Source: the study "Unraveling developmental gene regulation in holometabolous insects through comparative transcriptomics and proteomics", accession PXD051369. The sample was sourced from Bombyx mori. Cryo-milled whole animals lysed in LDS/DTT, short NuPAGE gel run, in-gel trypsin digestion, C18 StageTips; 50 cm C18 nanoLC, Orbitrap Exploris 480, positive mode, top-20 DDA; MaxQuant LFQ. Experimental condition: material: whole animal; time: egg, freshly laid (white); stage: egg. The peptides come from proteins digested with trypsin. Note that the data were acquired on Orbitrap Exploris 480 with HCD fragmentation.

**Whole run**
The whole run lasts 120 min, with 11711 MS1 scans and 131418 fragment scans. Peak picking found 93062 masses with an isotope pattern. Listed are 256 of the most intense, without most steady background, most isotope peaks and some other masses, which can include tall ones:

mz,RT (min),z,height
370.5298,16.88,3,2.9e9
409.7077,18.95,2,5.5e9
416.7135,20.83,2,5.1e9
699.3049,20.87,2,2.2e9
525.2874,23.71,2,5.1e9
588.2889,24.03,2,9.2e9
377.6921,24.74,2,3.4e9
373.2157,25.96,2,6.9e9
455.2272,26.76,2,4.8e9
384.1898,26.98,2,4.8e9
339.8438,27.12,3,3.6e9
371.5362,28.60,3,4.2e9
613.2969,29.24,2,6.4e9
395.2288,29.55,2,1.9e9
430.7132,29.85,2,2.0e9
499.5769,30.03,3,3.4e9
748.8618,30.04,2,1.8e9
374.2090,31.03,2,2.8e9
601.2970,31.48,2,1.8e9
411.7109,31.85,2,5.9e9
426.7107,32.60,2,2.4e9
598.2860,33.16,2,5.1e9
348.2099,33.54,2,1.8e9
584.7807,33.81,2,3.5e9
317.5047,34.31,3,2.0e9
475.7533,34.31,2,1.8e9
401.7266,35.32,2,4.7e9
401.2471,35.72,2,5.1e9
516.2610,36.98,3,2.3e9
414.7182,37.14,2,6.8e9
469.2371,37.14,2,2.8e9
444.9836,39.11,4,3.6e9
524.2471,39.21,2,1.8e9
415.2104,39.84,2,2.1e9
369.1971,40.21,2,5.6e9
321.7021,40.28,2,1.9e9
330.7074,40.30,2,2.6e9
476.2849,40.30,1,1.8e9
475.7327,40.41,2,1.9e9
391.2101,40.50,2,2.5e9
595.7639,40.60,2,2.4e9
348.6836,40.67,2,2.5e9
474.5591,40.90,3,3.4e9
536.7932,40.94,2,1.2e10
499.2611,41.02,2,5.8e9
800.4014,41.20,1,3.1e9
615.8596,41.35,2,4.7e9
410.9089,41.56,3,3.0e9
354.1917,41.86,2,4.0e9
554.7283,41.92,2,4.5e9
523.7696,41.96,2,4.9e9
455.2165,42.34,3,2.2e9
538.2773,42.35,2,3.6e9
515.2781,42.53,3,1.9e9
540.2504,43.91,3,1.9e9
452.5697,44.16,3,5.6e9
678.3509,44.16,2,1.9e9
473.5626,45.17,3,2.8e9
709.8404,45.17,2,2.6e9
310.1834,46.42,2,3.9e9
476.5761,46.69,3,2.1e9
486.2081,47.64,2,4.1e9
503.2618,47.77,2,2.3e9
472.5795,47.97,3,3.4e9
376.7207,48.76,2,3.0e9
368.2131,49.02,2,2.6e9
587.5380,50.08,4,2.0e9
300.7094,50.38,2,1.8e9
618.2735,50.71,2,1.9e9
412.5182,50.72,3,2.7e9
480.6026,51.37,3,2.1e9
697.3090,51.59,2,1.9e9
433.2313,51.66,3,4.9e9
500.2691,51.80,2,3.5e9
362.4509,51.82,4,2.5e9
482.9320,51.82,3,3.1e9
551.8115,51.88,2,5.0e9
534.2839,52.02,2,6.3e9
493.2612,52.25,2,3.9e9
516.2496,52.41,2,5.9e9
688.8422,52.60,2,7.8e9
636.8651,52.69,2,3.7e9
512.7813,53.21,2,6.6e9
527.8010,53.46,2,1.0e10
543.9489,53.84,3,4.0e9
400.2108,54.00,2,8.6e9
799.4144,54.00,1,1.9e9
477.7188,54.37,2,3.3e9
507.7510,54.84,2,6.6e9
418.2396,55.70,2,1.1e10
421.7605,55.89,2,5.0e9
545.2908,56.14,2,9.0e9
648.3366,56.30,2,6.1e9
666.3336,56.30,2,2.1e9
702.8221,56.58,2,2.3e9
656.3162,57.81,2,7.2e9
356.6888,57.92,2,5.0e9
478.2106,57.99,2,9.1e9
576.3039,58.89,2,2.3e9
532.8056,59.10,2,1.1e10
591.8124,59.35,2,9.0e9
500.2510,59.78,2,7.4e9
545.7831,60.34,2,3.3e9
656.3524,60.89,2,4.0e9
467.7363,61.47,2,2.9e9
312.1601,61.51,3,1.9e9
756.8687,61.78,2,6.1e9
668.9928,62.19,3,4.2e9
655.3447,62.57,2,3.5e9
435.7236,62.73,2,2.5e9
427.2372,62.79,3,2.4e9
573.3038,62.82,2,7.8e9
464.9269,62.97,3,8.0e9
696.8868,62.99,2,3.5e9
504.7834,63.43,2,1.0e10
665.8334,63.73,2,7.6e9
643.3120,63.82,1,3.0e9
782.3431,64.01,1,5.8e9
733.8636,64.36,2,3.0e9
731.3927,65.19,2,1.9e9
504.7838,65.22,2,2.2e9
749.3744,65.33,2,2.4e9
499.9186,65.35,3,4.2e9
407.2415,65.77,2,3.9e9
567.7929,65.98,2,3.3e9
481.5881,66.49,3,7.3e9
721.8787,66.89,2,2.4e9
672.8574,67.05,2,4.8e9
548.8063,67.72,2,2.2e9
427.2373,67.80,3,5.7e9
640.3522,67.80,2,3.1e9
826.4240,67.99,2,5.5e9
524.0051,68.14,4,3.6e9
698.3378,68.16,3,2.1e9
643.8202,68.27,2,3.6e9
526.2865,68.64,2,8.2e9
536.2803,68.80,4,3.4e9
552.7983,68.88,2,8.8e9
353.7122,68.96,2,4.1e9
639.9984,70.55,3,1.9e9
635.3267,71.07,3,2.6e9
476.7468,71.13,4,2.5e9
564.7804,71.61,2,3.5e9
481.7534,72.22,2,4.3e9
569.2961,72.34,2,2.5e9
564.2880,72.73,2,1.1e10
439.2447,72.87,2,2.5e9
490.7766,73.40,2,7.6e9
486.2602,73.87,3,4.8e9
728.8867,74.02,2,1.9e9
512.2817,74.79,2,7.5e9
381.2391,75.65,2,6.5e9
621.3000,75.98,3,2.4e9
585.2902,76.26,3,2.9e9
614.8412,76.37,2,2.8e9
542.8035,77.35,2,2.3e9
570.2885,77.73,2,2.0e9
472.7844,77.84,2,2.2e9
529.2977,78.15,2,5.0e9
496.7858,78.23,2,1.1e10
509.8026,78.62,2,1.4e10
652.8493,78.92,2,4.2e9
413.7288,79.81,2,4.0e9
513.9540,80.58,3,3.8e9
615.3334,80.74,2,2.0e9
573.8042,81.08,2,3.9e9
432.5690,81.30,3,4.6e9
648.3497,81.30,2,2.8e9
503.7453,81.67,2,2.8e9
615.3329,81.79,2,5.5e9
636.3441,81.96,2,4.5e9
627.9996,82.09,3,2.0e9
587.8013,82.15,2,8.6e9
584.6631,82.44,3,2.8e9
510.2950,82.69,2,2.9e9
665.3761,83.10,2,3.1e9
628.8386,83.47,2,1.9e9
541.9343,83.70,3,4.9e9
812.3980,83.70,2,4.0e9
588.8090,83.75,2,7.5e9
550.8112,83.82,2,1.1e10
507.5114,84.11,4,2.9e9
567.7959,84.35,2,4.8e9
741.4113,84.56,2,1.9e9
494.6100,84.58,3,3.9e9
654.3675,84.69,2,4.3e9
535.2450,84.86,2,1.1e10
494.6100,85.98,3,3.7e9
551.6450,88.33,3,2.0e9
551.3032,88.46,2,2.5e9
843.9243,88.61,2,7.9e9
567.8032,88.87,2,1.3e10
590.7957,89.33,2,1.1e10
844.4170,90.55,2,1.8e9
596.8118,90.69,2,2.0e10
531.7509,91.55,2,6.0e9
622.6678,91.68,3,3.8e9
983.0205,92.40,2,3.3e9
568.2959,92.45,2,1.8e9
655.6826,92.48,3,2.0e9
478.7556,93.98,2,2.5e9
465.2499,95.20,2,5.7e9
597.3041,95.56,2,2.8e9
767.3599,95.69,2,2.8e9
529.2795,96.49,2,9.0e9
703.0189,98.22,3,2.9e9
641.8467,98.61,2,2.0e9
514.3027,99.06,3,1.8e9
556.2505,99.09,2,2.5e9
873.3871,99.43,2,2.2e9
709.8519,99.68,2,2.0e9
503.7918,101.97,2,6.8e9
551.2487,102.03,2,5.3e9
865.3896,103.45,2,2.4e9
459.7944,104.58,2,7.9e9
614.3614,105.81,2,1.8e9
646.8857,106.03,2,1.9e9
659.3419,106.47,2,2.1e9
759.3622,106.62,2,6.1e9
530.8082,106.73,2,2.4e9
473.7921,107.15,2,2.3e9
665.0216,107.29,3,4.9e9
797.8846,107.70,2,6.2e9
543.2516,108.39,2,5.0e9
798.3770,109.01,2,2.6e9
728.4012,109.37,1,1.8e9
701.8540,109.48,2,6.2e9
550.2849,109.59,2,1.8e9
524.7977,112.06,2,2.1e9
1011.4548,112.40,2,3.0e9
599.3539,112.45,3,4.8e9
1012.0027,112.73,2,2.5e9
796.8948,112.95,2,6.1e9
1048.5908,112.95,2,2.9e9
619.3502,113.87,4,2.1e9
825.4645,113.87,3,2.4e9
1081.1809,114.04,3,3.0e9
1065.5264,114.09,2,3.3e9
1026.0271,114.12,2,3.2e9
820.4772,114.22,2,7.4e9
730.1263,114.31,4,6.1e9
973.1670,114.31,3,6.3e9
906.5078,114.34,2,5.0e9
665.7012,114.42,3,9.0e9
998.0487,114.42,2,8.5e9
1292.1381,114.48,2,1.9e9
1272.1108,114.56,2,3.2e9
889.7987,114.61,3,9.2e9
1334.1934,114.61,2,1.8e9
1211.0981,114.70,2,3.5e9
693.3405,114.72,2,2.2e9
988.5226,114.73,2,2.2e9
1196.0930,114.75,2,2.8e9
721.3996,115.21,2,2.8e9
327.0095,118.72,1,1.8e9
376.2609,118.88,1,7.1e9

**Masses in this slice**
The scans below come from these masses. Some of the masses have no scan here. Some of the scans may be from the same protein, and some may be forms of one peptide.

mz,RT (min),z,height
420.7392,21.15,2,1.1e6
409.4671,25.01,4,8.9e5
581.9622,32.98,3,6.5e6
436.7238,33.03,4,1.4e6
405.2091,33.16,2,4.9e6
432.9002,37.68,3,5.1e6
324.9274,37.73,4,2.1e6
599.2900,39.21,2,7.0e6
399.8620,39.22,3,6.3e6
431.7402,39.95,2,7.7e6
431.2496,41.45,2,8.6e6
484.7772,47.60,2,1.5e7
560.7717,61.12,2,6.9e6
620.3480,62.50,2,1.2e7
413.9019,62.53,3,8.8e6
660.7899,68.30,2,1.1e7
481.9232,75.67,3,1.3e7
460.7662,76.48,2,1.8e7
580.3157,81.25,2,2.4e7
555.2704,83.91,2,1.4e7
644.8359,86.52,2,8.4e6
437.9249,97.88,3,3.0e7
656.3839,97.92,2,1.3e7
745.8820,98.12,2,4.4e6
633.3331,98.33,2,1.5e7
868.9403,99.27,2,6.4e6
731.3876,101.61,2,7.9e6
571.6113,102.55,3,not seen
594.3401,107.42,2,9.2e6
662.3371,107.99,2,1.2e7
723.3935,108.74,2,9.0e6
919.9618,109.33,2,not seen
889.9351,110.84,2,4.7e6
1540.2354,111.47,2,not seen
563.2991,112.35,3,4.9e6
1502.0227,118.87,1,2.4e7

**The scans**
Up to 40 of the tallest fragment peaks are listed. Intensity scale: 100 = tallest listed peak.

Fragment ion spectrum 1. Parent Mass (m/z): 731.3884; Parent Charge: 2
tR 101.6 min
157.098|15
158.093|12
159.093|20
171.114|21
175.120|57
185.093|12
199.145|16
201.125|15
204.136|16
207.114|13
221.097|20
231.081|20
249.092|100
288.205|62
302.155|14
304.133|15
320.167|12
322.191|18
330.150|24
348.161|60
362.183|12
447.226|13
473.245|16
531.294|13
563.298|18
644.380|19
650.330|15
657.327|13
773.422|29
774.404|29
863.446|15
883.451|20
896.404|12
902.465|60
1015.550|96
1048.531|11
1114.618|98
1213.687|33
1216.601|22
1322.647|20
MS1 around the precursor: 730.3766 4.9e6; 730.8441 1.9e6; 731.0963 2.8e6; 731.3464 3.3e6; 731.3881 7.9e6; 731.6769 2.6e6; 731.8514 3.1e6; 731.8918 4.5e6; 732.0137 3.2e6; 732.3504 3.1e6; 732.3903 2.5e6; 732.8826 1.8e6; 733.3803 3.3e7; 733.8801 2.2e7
Peptide: M[Oxidation]TVVLEELQDLR (99%)
Explained peaks: y1-17 at 158.093; y1 at 175.120; b2-64 at 185.093; int. VV at 199.145; int. TV at 201.125; a2 at 221.097; b2-18 at 231.081; b2 at 249.092; y2 at 288.205; a3 at 320.167; b3-18 at 330.150; b3 at 348.161; b4 at 447.226; y4 at 531.294; y5 at 644.380; y6 at 773.422; y7 at 902.465; y8 at 1015.550; y9 at 1114.618; y10 at 1213.687

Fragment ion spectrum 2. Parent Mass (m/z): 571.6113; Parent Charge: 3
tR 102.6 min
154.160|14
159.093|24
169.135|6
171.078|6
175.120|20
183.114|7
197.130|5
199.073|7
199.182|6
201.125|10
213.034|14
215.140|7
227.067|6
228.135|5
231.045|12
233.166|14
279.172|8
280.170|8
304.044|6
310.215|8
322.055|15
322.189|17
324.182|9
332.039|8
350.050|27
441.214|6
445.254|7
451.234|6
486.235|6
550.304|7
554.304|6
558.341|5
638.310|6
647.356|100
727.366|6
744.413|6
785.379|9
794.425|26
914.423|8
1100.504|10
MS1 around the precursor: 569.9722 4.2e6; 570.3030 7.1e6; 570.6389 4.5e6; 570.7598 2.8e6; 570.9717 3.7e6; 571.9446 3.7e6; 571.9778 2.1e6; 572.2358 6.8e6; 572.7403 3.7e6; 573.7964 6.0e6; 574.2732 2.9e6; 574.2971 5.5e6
Peptide: ESPSLVWEFYHYR (90%)
Explained peaks: imm. W at 159.093; y1 at 175.120; b2-18 at 199.073; y4 at 638.310; y5 at 785.379; y6 at 914.423; y7 at 1100.504

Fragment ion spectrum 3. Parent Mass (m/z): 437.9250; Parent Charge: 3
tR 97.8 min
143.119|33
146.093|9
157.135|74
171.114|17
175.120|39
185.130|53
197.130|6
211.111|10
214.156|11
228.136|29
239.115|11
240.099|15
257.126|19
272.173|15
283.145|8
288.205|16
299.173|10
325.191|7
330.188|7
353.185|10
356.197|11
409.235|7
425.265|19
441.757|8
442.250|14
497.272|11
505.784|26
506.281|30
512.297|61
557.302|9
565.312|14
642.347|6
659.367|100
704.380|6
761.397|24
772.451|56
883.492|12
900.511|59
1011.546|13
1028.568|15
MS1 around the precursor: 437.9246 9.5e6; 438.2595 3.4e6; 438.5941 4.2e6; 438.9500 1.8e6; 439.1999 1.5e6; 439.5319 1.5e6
Peptide: LAVQQIFSHLR (99%)
Explained peaks: int. AV-28 at 143.119; a2 at 157.135; int. AV at 171.114; y1 at 175.120; b2 at 185.130; int. VQ at 228.136; int. QQ at 257.126; y2 at 288.205; int. AVQ at 299.173; y5(2+) at 330.188; int. VQQ at 356.197; y3 at 425.265; y7-18(2+) at 441.757; y7-17(2+) at 442.250; y8-18(2+) at 505.784; y8-17(2+) at 506.281; y4 at 512.297; y5 at 659.367; y6 at 772.451; y7-17 at 883.492; y7 at 900.511; y8-17 at 1011.546; y8 at 1028.568

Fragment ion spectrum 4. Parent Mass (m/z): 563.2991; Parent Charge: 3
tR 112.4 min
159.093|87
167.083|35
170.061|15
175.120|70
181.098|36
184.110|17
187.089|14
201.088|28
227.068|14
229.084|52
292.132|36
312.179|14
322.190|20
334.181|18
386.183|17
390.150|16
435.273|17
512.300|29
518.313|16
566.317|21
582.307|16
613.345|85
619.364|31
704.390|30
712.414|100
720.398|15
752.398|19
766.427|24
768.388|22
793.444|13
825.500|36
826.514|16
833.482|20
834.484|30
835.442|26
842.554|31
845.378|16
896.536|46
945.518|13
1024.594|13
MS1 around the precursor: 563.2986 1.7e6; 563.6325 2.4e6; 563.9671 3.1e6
Peptide: QMFAWQAIVTSLHR (99%)
Explained peaks: imm. W at 159.093; y1 at 175.120; y2 at 312.179; int. AWQ at 386.183; b3-17 at 390.150; y4 at 512.300; y5 at 613.345; y6 at 712.414; y7 at 825.500; b7-18 at 845.378; y8 at 896.536; y9 at 1024.594

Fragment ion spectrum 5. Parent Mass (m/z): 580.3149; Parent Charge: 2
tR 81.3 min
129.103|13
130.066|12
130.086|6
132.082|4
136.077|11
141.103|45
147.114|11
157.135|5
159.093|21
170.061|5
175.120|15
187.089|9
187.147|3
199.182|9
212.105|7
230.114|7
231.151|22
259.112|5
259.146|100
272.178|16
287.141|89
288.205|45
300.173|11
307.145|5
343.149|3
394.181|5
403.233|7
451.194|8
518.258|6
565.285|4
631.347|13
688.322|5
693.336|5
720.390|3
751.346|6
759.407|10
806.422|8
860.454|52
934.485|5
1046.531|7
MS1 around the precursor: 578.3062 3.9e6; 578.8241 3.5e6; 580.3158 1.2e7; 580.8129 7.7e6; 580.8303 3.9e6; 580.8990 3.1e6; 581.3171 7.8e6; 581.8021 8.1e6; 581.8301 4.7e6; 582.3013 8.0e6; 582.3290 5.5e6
Peptide: IWTQIDDIR (99%)
Explained peaks: imm. W at 159.093; y1 at 175.120; a2 at 272.178; y2 at 288.205; b2 at 300.173; y3 at 403.233; y4 at 518.258; y5 at 631.347; y6 at 759.407; y7 at 860.454; y8 at 1046.531

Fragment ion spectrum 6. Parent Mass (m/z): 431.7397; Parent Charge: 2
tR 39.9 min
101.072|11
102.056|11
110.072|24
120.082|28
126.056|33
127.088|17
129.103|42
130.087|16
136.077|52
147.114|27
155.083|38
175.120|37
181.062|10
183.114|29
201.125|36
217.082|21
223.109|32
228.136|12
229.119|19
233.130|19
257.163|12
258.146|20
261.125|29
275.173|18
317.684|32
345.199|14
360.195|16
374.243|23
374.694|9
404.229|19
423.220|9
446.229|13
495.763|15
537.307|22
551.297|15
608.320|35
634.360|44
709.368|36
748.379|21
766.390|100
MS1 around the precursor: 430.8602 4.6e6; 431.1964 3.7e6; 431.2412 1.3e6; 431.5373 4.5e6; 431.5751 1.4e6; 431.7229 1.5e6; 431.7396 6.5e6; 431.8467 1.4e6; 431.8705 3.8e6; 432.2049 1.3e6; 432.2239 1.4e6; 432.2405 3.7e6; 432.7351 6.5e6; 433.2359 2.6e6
Peptide: LDPYVQK (90%)
Explained peaks: imm. Q at 101.072; y1-18 at 129.103; y1-17 at 130.087; imm. Y at 136.077; y1 at 147.114; a2 at 201.125; b2 at 229.119; y2-18 at 257.163; y2-17 at 258.146; y2 at 275.173; y5(2+) at 317.684; int. PYV at 360.195; y3 at 374.243; y4 at 537.307; y5 at 634.360

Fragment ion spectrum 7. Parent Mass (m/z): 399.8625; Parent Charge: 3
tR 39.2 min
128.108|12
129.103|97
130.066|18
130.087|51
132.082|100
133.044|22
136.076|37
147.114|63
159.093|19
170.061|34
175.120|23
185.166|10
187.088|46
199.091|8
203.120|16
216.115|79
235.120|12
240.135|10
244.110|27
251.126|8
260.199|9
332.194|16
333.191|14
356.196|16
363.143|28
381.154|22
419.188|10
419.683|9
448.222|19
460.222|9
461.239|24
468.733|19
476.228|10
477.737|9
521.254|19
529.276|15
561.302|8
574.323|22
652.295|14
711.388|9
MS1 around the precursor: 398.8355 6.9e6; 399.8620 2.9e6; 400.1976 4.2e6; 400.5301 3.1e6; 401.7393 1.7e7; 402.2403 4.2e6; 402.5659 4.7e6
Peptide: GWENHIEGQK (99%)
Explained peaks: y1-18 at 129.103; y1-17 at 130.087; y1 at 147.114; imm. W at 159.093; a2 at 216.115; b2 at 244.110; y3 at 332.194; y6(2+) at 356.196; int. ENH-18 at 363.143; int. ENH at 381.154; y4 at 461.239; y8-18(2+) at 468.733; y8(2+) at 477.737; y5 at 574.323; y6 at 711.388

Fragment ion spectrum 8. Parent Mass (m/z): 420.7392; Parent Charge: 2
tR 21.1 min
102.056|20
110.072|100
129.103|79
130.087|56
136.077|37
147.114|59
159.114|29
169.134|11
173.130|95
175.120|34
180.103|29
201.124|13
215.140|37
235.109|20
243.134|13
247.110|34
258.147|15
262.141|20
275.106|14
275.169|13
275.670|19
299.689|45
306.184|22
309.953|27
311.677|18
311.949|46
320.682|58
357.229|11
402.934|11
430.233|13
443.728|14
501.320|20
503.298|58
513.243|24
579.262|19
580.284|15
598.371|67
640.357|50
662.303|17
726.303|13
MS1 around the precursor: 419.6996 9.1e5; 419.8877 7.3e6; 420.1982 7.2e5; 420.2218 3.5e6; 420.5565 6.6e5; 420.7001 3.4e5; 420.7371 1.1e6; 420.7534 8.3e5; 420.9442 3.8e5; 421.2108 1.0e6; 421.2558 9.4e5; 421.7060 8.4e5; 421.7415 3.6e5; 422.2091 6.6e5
Peptide: SIHSQLR (85%); or none of these (15%)
Explained peaks: imm. H at 110.072; a2 at 173.130; y1 at 175.120; b2 at 201.124; y5-18(2+) at 311.677; y5(2+) at 320.682; y4 at 503.298; y5 at 640.357

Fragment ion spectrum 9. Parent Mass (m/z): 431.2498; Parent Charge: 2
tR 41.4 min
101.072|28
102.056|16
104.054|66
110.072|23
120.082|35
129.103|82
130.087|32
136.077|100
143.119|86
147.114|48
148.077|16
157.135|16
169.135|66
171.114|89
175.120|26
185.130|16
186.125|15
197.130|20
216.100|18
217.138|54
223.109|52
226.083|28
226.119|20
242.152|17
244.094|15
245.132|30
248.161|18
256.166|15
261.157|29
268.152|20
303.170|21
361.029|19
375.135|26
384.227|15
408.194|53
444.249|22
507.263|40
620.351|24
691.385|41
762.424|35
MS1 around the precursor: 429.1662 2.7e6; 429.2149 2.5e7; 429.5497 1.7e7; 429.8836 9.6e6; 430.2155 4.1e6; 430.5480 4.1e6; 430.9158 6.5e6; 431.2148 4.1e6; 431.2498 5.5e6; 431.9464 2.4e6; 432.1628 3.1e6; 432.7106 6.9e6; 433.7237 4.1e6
Peptide: VAALVC[Carbamidomethyl]TK (99%)
Explained peaks: y1-18 at 129.103; y1-17 at 130.087; a2 at 143.119; y1 at 147.114; b2 at 171.114; b3 at 242.152; y4-18(2+) at 245.132; y2 at 248.161; int. AAL at 256.166; y3 at 408.194; y4 at 507.263; y5 at 620.351; y6 at 691.385; y7 at 762.424

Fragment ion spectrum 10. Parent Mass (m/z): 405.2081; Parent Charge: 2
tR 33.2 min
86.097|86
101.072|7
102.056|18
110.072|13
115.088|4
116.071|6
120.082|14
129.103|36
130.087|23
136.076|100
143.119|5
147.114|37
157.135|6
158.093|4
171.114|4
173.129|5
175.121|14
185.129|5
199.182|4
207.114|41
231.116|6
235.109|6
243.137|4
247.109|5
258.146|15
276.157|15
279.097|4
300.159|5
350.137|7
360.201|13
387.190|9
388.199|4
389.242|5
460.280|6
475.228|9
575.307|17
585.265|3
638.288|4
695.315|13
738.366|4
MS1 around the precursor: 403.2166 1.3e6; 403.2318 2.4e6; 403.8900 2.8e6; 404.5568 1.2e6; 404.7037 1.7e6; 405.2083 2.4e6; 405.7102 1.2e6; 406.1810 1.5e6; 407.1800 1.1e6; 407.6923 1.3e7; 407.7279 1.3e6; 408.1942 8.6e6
Peptide: AYDAIEK (98%)
Explained peaks: imm. L/I at 86.097; imm. E at 102.056; y1-18 at 129.103; y1-17 at 130.087; imm. Y at 136.076; y1 at 147.114; int. AI-28 at 157.135; int. AI at 185.129; a2 at 207.114; b2 at 235.109; int. IE at 243.137; y2-18 at 258.146; y2 at 276.157; int. YD at 279.097; int. DAI at 300.159; b3 at 350.137; y3 at 389.242; y4 at 460.280; y5 at 575.307; y6 at 738.366

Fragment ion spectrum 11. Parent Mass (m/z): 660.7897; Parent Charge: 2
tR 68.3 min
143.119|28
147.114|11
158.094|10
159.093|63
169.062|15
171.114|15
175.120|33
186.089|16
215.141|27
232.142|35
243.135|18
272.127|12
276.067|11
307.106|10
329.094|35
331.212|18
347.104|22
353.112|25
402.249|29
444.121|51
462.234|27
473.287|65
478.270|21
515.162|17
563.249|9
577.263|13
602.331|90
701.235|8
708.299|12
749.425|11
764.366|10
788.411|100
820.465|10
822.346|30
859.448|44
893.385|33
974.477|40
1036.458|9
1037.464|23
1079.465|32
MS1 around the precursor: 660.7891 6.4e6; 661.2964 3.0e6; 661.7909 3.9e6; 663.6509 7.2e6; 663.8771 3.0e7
Peptide: EGC[Carbamidomethyl]DAWEAAVGR (99%)
Explained peaks: int. AV-28 at 143.119; y1-17 at 158.094; imm. W at 159.093; b2-18 at 169.062; int. AV at 171.114; y1 at 175.120; y2 at 232.142; int. EAA at 272.127; int. C[Carbamidomethyl]D at 276.067; b3-18 at 329.094; y3 at 331.212; b3 at 347.104; y4 at 402.249; b4-18 at 444.121; y5 at 473.287; b5-18 at 515.162; y6 at 602.331; b6-18 at 701.235; y7 at 788.411; y8 at 859.448; y9 at 974.477

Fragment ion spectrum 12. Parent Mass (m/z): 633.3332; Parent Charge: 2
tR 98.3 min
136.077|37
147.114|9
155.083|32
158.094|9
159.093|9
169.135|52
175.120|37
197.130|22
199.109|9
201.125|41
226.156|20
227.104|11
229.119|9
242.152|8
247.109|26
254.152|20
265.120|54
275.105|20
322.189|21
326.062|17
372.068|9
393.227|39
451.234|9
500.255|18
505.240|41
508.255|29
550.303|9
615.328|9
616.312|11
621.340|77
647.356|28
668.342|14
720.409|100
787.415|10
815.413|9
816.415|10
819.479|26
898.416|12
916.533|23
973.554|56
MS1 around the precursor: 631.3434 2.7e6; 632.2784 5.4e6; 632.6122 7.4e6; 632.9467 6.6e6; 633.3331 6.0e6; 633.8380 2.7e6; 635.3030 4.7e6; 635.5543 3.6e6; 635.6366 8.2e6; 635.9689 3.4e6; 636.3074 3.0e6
Peptide: EYGPVVIDFAR (99%)
Explained peaks: imm. Y at 136.077; int. GP at 155.083; y1-17 at 158.094; int. PV-28 at 169.135; y1 at 175.120; int. PV at 197.130; int. ID-28 at 201.125; int. ID at 229.119; int. GPV at 254.152; a2 at 265.120; b2-18 at 275.105; y3 at 393.227; y4 at 508.255; y5 at 621.340; y6 at 720.409; y7 at 819.479; y8 at 916.533; y9 at 973.554

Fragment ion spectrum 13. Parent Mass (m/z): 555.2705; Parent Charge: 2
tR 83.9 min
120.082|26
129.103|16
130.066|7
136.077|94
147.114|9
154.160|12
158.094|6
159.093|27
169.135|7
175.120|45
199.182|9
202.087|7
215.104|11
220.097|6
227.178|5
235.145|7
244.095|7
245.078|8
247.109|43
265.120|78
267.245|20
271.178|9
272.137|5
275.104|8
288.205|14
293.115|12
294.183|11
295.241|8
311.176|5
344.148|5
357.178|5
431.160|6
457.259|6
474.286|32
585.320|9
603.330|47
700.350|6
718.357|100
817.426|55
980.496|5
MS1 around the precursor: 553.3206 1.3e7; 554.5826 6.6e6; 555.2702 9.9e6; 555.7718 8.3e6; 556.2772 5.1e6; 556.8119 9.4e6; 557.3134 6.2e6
Peptide: EYVDEWLR (99%)
Explained peaks: imm. Y at 136.077; y1-17 at 158.094; imm. W at 159.093; y1 at 175.120; int. VD at 215.104; int. DE at 245.078; a2 at 265.120; y2-17 at 271.178; b2-18 at 275.104; y2 at 288.205; b2 at 293.115; int. VDE at 344.148; int. DEW at 431.160; y3-17 at 457.259; y3 at 474.286; y4-18 at 585.320; y4 at 603.330; y5-18 at 700.350; y5 at 718.357; y6 at 817.426; y7 at 980.496

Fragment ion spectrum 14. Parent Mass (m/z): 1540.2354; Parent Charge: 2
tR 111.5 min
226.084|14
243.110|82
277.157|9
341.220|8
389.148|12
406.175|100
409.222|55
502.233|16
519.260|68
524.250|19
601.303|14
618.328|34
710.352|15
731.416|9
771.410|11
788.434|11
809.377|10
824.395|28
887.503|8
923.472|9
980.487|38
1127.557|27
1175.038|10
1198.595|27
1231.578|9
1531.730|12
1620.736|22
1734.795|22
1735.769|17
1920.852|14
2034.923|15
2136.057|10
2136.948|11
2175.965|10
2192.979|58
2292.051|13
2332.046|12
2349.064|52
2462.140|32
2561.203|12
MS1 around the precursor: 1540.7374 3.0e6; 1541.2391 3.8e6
Peptide: unidentified

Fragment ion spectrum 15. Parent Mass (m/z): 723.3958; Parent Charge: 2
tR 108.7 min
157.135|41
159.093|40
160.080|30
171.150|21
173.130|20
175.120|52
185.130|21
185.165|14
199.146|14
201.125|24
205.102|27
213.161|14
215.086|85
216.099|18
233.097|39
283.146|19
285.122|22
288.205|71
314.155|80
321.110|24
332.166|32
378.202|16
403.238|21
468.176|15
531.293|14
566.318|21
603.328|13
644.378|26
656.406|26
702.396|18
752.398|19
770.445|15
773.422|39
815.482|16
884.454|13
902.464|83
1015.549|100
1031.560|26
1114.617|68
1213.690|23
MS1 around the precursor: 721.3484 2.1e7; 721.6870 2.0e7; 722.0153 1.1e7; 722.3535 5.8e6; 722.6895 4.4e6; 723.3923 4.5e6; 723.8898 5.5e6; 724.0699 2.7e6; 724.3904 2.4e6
Compared with scan 1, the neutral mass is about 15.99 Da lighter. The peaks in common include that scan's y2, y4, y5, y6, y7, y8, y9 and y10.
Peptide: MTVVLEELQDLR (90%)
Explained peaks: int. VV-28 at 171.150; int. TV-28 at 173.130; y1 at 175.120; int. VL-28 at 185.165; int. VV at 199.146; int. TV at 201.125; a2 at 205.102; int. VL at 213.161; b2-18 at 215.086; b2 at 233.097; y2 at 288.205; b3-18 at 314.155; b3 at 332.166; y4 at 531.293; y5 at 644.378; y6 at 773.422; y7-18 at 884.454; y7 at 902.464; y8 at 1015.549; y9 at 1114.617; y10 at 1213.690

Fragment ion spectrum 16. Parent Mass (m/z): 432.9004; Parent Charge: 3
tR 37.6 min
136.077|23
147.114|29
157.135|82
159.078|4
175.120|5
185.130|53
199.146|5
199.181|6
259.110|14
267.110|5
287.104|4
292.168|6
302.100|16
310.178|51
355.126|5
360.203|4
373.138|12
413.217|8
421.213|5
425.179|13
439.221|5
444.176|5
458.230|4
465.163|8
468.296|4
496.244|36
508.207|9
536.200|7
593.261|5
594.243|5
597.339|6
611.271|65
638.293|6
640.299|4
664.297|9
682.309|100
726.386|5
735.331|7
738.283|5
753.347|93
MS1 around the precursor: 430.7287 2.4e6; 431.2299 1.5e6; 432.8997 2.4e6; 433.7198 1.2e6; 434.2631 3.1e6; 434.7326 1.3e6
Peptide: VKDDIEALHEK (90%)
Explained peaks: y1 at 147.114; y3 at 413.217; b4 at 458.230; y5 at 597.339; y6 at 726.386

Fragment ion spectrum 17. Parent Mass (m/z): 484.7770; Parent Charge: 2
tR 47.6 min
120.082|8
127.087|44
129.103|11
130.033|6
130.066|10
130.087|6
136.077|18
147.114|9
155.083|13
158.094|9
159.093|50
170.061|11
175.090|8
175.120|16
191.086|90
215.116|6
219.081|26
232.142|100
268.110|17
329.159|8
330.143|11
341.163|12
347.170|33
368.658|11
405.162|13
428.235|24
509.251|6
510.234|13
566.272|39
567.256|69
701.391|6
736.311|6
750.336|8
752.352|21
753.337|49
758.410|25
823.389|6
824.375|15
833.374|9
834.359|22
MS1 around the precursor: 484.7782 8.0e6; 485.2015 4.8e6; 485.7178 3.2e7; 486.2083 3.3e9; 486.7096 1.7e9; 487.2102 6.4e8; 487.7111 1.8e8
Peptide: LPGGSAPLEK (90%)
Explained peaks: y1-18 at 129.103; y1-17 at 130.087; y1 at 147.114; y9(2+) at 428.235; y7 at 701.391; y8 at 758.410

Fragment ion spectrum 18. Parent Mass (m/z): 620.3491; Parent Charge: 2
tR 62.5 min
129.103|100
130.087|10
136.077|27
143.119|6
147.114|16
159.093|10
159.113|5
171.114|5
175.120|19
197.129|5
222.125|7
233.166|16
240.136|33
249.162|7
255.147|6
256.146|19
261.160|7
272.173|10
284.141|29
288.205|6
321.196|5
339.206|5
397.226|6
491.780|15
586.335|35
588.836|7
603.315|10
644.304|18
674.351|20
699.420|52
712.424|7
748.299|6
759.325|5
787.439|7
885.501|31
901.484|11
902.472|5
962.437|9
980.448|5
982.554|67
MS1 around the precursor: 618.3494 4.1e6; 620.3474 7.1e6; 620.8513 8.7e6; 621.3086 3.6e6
Peptide: EKPWLSVQPR (99%)
Explained peaks: imm. W at 159.093; y1 at 175.120; b2-18 at 240.136; y2-17 at 255.147; int. PW-28 at 256.146; y2 at 272.173; int. PW at 284.141; int. PWL at 397.226; y8(2+) at 491.780; y5 at 586.335; y6 at 699.420; y7 at 885.501; y8 at 982.554

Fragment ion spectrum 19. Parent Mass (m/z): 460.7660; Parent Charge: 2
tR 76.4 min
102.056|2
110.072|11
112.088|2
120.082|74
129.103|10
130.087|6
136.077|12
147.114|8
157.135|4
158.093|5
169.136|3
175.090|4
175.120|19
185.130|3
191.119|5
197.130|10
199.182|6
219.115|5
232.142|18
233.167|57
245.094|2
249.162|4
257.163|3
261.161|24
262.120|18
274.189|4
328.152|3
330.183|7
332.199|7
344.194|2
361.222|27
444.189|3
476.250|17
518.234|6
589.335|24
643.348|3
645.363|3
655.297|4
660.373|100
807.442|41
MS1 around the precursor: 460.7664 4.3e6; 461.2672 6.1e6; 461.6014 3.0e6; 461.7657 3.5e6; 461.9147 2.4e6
Peptide: IFAIDSVR (99%)
Explained peaks: imm. R-17 at 112.088; imm. F at 120.082; int. AI-28 at 157.135; y1-17 at 158.093; y1 at 175.120; int. AI at 185.130; int. FA-28 at 191.119; int. FA at 219.115; a2 at 233.167; y2-17 at 257.163; b2 at 261.161; y2 at 274.189; b3 at 332.199; y3-17 at 344.194; y3 at 361.222; y4 at 476.250; y5 at 589.335; y6-17 at 643.348; y6 at 660.373; y7 at 807.442

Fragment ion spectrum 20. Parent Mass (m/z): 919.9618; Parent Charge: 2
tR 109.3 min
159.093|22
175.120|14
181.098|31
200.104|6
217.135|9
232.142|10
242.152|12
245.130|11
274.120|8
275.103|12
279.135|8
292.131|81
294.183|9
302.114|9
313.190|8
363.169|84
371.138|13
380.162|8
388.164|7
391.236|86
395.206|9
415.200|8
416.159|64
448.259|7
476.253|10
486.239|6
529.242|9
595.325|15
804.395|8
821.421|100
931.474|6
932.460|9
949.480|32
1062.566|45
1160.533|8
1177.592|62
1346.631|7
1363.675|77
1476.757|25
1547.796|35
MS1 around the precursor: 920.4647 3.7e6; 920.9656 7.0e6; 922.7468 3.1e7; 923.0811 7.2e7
Peptide: YQALWDLQPESLYGR (99%)
Explained peaks: imm. W at 159.093; y1 at 175.120; int. QA at 200.104; y2 at 232.142; int. LQ at 242.152; b2-18 at 274.120; b2-17 at 275.103; b2 at 292.131; int. WD at 302.114; int. QAL at 313.190; b3 at 363.169; y3 at 395.206; int. LWD at 415.200; a4 at 448.259; b4 at 476.253; int. ALWD at 486.239; y5 at 595.325; y7-17 at 804.395; y7 at 821.421; y8-18 at 931.474; y8-17 at 932.460; y8 at 949.480; y9 at 1062.566; y10 at 1177.592; y11 at 1363.675; y12 at 1476.757; y13 at 1547.796

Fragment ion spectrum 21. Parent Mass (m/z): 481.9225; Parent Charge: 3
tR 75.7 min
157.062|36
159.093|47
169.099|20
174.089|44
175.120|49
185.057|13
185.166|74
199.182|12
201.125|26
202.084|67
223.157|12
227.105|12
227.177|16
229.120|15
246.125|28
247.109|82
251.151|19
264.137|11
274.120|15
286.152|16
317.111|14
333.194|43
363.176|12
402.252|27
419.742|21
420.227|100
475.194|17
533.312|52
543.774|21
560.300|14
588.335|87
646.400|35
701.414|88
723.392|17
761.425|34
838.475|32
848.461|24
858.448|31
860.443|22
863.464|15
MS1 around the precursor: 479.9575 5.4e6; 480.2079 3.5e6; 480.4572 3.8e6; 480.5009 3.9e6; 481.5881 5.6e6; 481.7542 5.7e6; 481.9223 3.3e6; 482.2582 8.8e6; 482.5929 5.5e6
Peptide: QYSNLHLWVQR (99%)
Explained peaks: imm. W at 159.093; y1 at 175.120; a2 at 264.137; b2-18 at 274.120; y2-17 at 286.152; b6-18(2+) at 363.176; y3 at 402.252; y6(2+) at 419.742; b4-18 at 475.194; y8(2+) at 533.312; y4 at 588.335; y5 at 701.414; y6 at 838.475
Another precursor seems to contribute: NSDLISWK [z=2] - b2 at 202.084; b3 at 317.111; y2 at 333.194; y3 at 420.227; y5 at 646.400; y6 at 761.425; y7 at 848.461

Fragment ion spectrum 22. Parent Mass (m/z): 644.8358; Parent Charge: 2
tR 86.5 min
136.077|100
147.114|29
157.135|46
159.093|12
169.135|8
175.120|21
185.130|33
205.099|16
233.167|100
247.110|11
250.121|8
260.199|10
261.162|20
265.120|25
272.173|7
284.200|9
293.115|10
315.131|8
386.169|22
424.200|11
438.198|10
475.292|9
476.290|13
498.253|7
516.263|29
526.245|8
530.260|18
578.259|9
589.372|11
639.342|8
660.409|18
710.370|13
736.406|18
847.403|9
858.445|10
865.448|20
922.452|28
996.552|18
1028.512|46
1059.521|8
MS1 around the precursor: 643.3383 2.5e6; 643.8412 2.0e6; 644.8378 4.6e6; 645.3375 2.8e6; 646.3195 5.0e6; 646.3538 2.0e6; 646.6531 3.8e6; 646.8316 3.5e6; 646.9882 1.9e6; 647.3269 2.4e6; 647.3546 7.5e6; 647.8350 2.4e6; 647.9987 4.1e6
Peptide: FIYENFNTIK (99%)
Explained peaks: imm. Y at 136.077; y1 at 147.114; a2 at 233.167; y2 at 260.199; b2 at 261.162; int. YE-28 at 265.120; int. YE at 293.115; y4 at 475.292; y6 at 736.406; y7 at 865.448; y8 at 1028.512

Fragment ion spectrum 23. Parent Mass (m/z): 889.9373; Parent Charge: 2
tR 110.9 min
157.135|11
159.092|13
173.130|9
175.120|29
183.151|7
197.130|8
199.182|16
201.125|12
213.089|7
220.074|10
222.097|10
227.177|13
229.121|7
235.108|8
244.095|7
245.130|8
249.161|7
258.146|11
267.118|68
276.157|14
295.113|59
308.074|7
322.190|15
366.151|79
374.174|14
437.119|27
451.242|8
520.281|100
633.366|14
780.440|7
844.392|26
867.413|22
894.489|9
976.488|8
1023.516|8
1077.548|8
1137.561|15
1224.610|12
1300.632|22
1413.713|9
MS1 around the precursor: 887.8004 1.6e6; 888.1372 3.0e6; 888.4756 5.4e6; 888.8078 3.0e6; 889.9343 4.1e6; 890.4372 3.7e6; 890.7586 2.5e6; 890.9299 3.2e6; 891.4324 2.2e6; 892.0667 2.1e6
Peptide: MYAIYNENFLPFEK (90%)
Explained peaks: int. YA at 235.108; int. NE at 244.095; int. PF at 245.130; y2-18 at 258.146; a2 at 267.118; y2 at 276.157; b2 at 295.113; b3 at 366.151; int. PFE at 374.174; y4 at 520.281; y5 at 633.366; y6 at 780.440; y8 at 1023.516; y9 at 1137.561; y10 at 1300.632; y11 at 1413.713

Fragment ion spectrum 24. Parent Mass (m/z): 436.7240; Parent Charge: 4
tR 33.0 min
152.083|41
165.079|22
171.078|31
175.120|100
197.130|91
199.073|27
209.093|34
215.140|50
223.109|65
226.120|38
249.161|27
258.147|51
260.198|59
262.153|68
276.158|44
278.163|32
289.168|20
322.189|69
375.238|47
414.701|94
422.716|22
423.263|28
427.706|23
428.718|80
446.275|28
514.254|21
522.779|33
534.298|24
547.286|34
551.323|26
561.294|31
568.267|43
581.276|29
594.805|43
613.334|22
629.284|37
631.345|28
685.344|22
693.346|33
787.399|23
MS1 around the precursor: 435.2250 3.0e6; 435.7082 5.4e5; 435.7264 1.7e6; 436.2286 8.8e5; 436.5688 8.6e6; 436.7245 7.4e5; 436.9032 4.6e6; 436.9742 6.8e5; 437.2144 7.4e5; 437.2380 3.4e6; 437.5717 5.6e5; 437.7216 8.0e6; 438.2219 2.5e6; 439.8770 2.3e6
Peptide: NKPTDGSTRPEDALSR (99%)
Explained peaks: y1 at 175.120; b2-17 at 226.120; y2 at 262.153; b3-18 at 322.189; y3 at 375.238; y4 at 446.275; y9(2+) at 522.779; y11(2+) at 594.805; y7 at 787.399

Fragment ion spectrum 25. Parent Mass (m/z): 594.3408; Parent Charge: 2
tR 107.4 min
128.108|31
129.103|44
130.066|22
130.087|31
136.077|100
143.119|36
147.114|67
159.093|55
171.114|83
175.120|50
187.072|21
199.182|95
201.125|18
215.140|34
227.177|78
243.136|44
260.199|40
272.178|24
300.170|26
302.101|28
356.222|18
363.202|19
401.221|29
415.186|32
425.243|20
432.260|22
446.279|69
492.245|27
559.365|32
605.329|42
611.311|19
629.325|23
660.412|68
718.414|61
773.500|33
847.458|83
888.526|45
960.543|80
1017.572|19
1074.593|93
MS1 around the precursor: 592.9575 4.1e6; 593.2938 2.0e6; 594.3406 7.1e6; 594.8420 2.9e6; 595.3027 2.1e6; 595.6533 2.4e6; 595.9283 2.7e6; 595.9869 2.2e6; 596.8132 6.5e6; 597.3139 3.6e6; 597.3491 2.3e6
Peptide: LGEDITLWIK (99%)
Explained peaks: y1-18 at 129.103; y1-17 at 130.087; a2 at 143.119; y1 at 147.114; imm. W at 159.093; b2 at 171.114; int. GE at 187.072; int. IT at 215.140; y2 at 260.199; int. GED at 302.101; int. TLW at 401.221; b4 at 415.186; y3 at 446.279; y4 at 559.365; b6-18 at 611.311; b6 at 629.325; y5 at 660.412; y6 at 773.500; y7 at 888.526; y8 at 1017.572; y9 at 1074.593

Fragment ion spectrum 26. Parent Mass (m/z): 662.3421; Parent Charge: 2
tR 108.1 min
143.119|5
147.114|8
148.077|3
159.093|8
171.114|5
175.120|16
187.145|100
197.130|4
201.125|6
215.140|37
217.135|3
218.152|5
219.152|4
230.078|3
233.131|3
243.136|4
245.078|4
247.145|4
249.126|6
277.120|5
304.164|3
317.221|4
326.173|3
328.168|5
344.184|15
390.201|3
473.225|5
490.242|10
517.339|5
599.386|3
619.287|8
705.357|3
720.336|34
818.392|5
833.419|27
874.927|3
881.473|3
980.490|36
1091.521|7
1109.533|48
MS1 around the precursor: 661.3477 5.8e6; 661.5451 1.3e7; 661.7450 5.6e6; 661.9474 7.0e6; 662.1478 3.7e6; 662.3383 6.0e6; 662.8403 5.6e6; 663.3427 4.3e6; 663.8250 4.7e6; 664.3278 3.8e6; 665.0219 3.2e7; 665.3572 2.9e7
Peptide: TLEFLTEWER (90%)
Explained peaks: imm. W at 159.093; y1 at 175.120; a2 at 187.145; b2-18 at 197.130; b2 at 215.140; int. LE at 243.136; int. EF-28 at 249.126; int. EF at 277.120; y2 at 304.164; b3-18 at 326.173; b3 at 344.184; y3 at 490.242; y4 at 619.287; y5 at 720.336; y6 at 833.419; y7 at 980.490; y8-18 at 1091.521; y8 at 1109.533

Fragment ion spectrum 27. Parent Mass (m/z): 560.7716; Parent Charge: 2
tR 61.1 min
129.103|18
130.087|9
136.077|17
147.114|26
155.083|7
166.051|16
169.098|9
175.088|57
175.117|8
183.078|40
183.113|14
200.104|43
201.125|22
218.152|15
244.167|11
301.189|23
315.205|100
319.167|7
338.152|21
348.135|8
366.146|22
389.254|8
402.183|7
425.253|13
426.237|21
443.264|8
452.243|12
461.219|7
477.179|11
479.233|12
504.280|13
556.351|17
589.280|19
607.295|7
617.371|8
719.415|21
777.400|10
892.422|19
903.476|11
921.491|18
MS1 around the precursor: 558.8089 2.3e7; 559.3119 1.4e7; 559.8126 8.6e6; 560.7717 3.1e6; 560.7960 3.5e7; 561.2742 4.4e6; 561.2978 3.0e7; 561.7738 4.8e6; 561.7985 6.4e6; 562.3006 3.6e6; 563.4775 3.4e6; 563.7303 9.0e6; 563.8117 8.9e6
Peptide: EVDC[Carbamidomethyl]LDITR (90%)
Explained peaks: y1 at 175.117; a2 at 201.125; y3 at 389.254; y4 at 504.280; y5 at 617.371; y6 at 777.400; y7 at 892.422

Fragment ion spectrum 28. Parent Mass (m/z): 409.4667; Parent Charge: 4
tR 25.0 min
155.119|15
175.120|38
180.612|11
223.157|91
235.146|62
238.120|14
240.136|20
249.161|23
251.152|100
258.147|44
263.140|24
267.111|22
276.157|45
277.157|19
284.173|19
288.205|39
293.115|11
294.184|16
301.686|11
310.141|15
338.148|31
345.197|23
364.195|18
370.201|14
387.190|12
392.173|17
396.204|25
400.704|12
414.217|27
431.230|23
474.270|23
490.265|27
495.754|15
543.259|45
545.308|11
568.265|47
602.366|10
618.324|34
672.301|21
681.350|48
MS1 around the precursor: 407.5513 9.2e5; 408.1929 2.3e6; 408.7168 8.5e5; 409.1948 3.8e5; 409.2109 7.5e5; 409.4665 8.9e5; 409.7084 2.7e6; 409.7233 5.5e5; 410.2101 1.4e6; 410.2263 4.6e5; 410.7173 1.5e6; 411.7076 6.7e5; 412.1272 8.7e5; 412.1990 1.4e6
Peptide: unidentified

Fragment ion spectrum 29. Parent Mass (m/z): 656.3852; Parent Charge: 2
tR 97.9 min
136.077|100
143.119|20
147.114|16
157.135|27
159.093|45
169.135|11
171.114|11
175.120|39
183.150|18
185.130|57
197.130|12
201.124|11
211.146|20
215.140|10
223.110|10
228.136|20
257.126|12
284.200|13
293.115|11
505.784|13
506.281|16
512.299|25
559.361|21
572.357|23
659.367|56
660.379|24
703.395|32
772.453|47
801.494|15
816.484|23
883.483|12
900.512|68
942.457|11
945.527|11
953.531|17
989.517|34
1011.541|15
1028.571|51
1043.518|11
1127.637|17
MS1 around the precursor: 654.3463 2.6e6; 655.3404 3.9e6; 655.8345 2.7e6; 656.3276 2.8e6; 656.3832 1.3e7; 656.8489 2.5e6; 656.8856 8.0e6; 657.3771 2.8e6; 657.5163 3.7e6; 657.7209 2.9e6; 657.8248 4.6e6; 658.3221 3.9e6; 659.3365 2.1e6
The same neutral mass as scan 3, in a different charge state and at about the same time. The peaks in common include that scan's b2, y1, y4, y5, y6, y7 and y8.
Peptide: LAVQQIFSHLR (99%)
Explained peaks: int. AV-28 at 143.119; a2 at 157.135; int. AV at 171.114; y1 at 175.120; b2 at 185.130; int. VQ at 228.136; int. QQ at 257.126; b3 at 284.200; y8-18(2+) at 505.784; y8-17(2+) at 506.281; y4 at 512.299; y5 at 659.367; y6 at 772.453; y7-17 at 883.483; y7 at 900.512; y8-17 at 1011.541; y8 at 1028.571; y9 at 1127.637
Another precursor seems to contribute: SDYELMALVNR [z=2] - y5 at 572.357; y6 at 703.395; y7 at 816.484; y8 at 945.527

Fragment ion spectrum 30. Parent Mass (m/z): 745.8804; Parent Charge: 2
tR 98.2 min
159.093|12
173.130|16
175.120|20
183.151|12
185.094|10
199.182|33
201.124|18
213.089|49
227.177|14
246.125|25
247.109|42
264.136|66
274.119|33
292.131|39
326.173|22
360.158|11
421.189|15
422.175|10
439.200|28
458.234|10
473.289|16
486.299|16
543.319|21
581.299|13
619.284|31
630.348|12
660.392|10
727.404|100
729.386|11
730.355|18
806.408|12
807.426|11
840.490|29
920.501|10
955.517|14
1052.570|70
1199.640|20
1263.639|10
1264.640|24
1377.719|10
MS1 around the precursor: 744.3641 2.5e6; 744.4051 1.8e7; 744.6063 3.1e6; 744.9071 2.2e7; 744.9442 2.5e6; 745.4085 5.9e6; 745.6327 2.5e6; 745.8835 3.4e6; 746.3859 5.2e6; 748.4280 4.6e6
Peptide: QYFPDLPSGPLEK (90%)
Explained peaks: int. PS at 185.094; int. PD at 213.089; a2 at 264.136; b2-18 at 274.119; b2 at 292.131; int. PDL at 326.173; int. FPD at 360.158; b3-18 at 421.189; b3-17 at 422.175; b3 at 439.200; y4 at 486.299; y5 at 543.319; int. PSGPLE at 581.299; y6 at 630.348; y7 at 727.404; y8 at 840.490; y9 at 955.517; y10 at 1052.570; y11 at 1199.640

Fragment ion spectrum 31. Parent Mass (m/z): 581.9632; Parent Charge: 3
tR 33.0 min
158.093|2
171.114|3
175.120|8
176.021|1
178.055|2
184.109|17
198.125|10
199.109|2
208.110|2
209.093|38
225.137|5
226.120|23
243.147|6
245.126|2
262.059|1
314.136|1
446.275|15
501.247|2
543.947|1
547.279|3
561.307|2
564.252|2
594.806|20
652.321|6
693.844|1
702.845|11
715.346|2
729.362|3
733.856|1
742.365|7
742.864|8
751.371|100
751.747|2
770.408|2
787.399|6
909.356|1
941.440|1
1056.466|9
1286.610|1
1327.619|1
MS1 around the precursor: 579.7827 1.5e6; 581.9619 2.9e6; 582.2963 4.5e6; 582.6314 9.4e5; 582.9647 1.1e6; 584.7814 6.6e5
Same neutral mass as scan 24, in a different charge state and at about the same time. Recurring here: that scan's y1, y4, y7 and y11(2+).
Peptide: NKPTDGSTRPEDALSR (99%)
Explained peaks: y1-17 at 158.093; int. PT-28 at 171.114; y1 at 175.120; int. PT at 199.109; b2-18 at 225.137; b2-17 at 226.120; b2 at 243.147; y2-17 at 245.126; int. PTD at 314.136; y4 at 446.275; y14(3+) at 501.247; y15(3+) at 543.947; y5 at 561.307; y11(2+) at 594.806; y12(2+) at 652.321; y13-18(2+) at 693.844; y13(2+) at 702.845; y14-18(2+) at 742.365; y14-17(2+) at 742.864; y14(2+) at 751.371; y7 at 787.399; y12-17 at 1286.610

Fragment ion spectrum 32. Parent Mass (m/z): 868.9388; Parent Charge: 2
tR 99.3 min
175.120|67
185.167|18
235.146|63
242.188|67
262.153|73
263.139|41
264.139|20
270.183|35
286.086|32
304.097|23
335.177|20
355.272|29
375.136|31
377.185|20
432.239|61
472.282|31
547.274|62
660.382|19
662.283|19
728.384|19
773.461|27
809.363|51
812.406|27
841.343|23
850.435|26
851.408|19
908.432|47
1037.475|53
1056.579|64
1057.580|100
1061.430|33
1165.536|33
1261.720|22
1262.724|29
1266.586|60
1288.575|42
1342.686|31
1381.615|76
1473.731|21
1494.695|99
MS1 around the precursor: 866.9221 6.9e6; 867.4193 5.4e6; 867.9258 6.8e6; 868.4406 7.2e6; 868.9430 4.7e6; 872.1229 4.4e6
Peptide: LKLDTQEVFDDWAR picked at isotope +1 (99%)
Explained peaks: y1 at 175.120; b2 at 242.188; b3 at 355.272; y3 at 432.239; y6 at 809.363; y7 at 908.432; y8 at 1037.475; b9-18 at 1056.579; b9-18 isotope at 1057.580; y9 at 1165.536; y10 at 1266.586; y11 at 1381.615; y12 at 1494.695

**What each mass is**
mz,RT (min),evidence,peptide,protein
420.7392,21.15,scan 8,SIHSQLR,"Dynein heavy chain, cytoplasmic (A0A8R2M4E9)"
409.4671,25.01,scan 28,unknown,-
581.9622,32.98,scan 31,NKPTDGSTRPEDALSR,"Dynein heavy chain, cytoplasmic (A0A8R2M4E9)"
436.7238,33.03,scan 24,NKPTDGSTRPEDALSR,"Dynein heavy chain, cytoplasmic (A0A8R2M4E9)"
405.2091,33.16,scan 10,AYDAIEK,"Dynein heavy chain, cytoplasmic (A0A8R2M4E9)"
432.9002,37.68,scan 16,VKDDIEALHEK,"Dynein heavy chain, cytoplasmic (A0A8R2M4E9)"
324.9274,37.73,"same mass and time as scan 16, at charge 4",VKDDIEALHEK,"Dynein heavy chain, cytoplasmic (A0A8R2M4E9)"
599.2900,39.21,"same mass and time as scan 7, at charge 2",GWENHIEGQK,"Dynein heavy chain, cytoplasmic (A0A8R2M4E9)"
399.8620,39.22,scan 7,GWENHIEGQK,"Dynein heavy chain, cytoplasmic (A0A8R2M4E9)"
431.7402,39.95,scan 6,LDPYVQK,"Dynein heavy chain, cytoplasmic (A0A8R2M4E9)"
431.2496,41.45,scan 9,VAALVC[Carbamidomethyl]TK,"Dynein heavy chain, cytoplasmic (A0A8R2M4E9)"
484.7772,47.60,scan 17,LPGGSAPLEK,"Dynein heavy chain, cytoplasmic (A0A8R2M4E9)"
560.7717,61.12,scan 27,EVDC[Carbamidomethyl]LDITR,"Dynein heavy chain, cytoplasmic (A0A8R2M4E9)"
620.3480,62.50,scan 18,EKPWLSVQPR,"Dynein heavy chain, cytoplasmic (A0A8R2M4E9)"
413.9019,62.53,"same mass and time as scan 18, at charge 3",EKPWLSVQPR,"Dynein heavy chain, cytoplasmic (A0A8R2M4E9)"
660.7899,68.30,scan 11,EGC[Carbamidomethyl]DAWEAAVGR,"Dynein heavy chain, cytoplasmic (A0A8R2M4E9)"
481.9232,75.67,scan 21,QYSNLHLWVQR,"Dynein heavy chain, cytoplasmic (A0A8R2M4E9)"
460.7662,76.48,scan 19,IFAIDSVR,"Dynein heavy chain, cytoplasmic (A0A8R2M4E9)"
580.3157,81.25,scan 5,IWTQIDDIR,"Dynein heavy chain, cytoplasmic (A0A8R2M4E9)"
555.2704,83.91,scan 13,EYVDEWLR,"Dynein heavy chain, cytoplasmic (A0A8R2M4E9)"
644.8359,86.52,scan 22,FIYENFNTIK,Acyl-coenzyme A oxidase (A0A8R2LY50)
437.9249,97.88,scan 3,LAVQQIFSHLR,"Dynein heavy chain, cytoplasmic (A0A8R2M4E9)"
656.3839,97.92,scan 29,LAVQQIFSHLR,"Dynein heavy chain, cytoplasmic (A0A8R2M4E9)"
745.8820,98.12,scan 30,QYFPDLPSGPLEK,Acyl-coenzyme A oxidase (A0A8R2LY50)
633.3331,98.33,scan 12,EYGPVVIDFAR,"Dynein heavy chain, cytoplasmic (A0A8R2M4E9)"
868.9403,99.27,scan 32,LKLDTQEVFDDWAR picked at isotope +1,"Dynein heavy chain, cytoplasmic (A0A8R2M4E9)"
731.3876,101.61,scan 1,M[Oxidation]TVVLEELQDLR,"Dynein heavy chain, cytoplasmic (A0A8R2M4E9)"
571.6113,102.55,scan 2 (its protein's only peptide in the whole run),ESPSLVWEFYHYR,NAD-dependent protein deacylase (A0A8R2AIW1) (rests on one peptide)
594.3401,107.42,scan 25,LGEDITLWIK,"Dynein heavy chain, cytoplasmic (A0A8R2M4E9)"
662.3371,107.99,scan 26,TLEFLTEWER,"Dynein heavy chain, cytoplasmic (A0A8R2M4E9)"
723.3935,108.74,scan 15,MTVVLEELQDLR,"Dynein heavy chain, cytoplasmic (A0A8R2M4E9)"
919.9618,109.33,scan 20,YQALWDLQPESLYGR,"Dynein heavy chain, cytoplasmic (A0A8R2M4E9)"
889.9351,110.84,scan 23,MYAIYNENFLPFEK,Acyl-coenzyme A oxidase (A0A8R2LY50)
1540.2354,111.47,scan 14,unknown,-
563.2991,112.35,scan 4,QMFAWQAIVTSLHR,"Dynein heavy chain, cytoplasmic (A0A8R2M4E9)"
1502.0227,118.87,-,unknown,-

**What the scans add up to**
- Scans 1, 3, 4, 5, 6, 7, 8, 9, 10, 11, 12, 13, 15, 16, 17, 18, 19, 20, 21, 24, 25, 26, 27, 29, 31 and 32: 23 peptides of Dynein heavy chain, cytoplasmic (A0A8R2M4E9). These scans cover residues 112-119, 129-135, 354-364, 527-547, 607-617, 667-676, 686-699, 712-719, 833-839, 896-906, 989-1002, 1027-1043, 1050-1082, 1102-1112, 1255-1280, 1319-1330 and 1339-1357 of its 4673 residues.
- Scans 22, 23 and 30: 3 peptides of Acyl-coenzyme A oxidase (A0A8R2LY50). These scans cover residues 75-87, 101-110 and 145-158 of its 754 residues.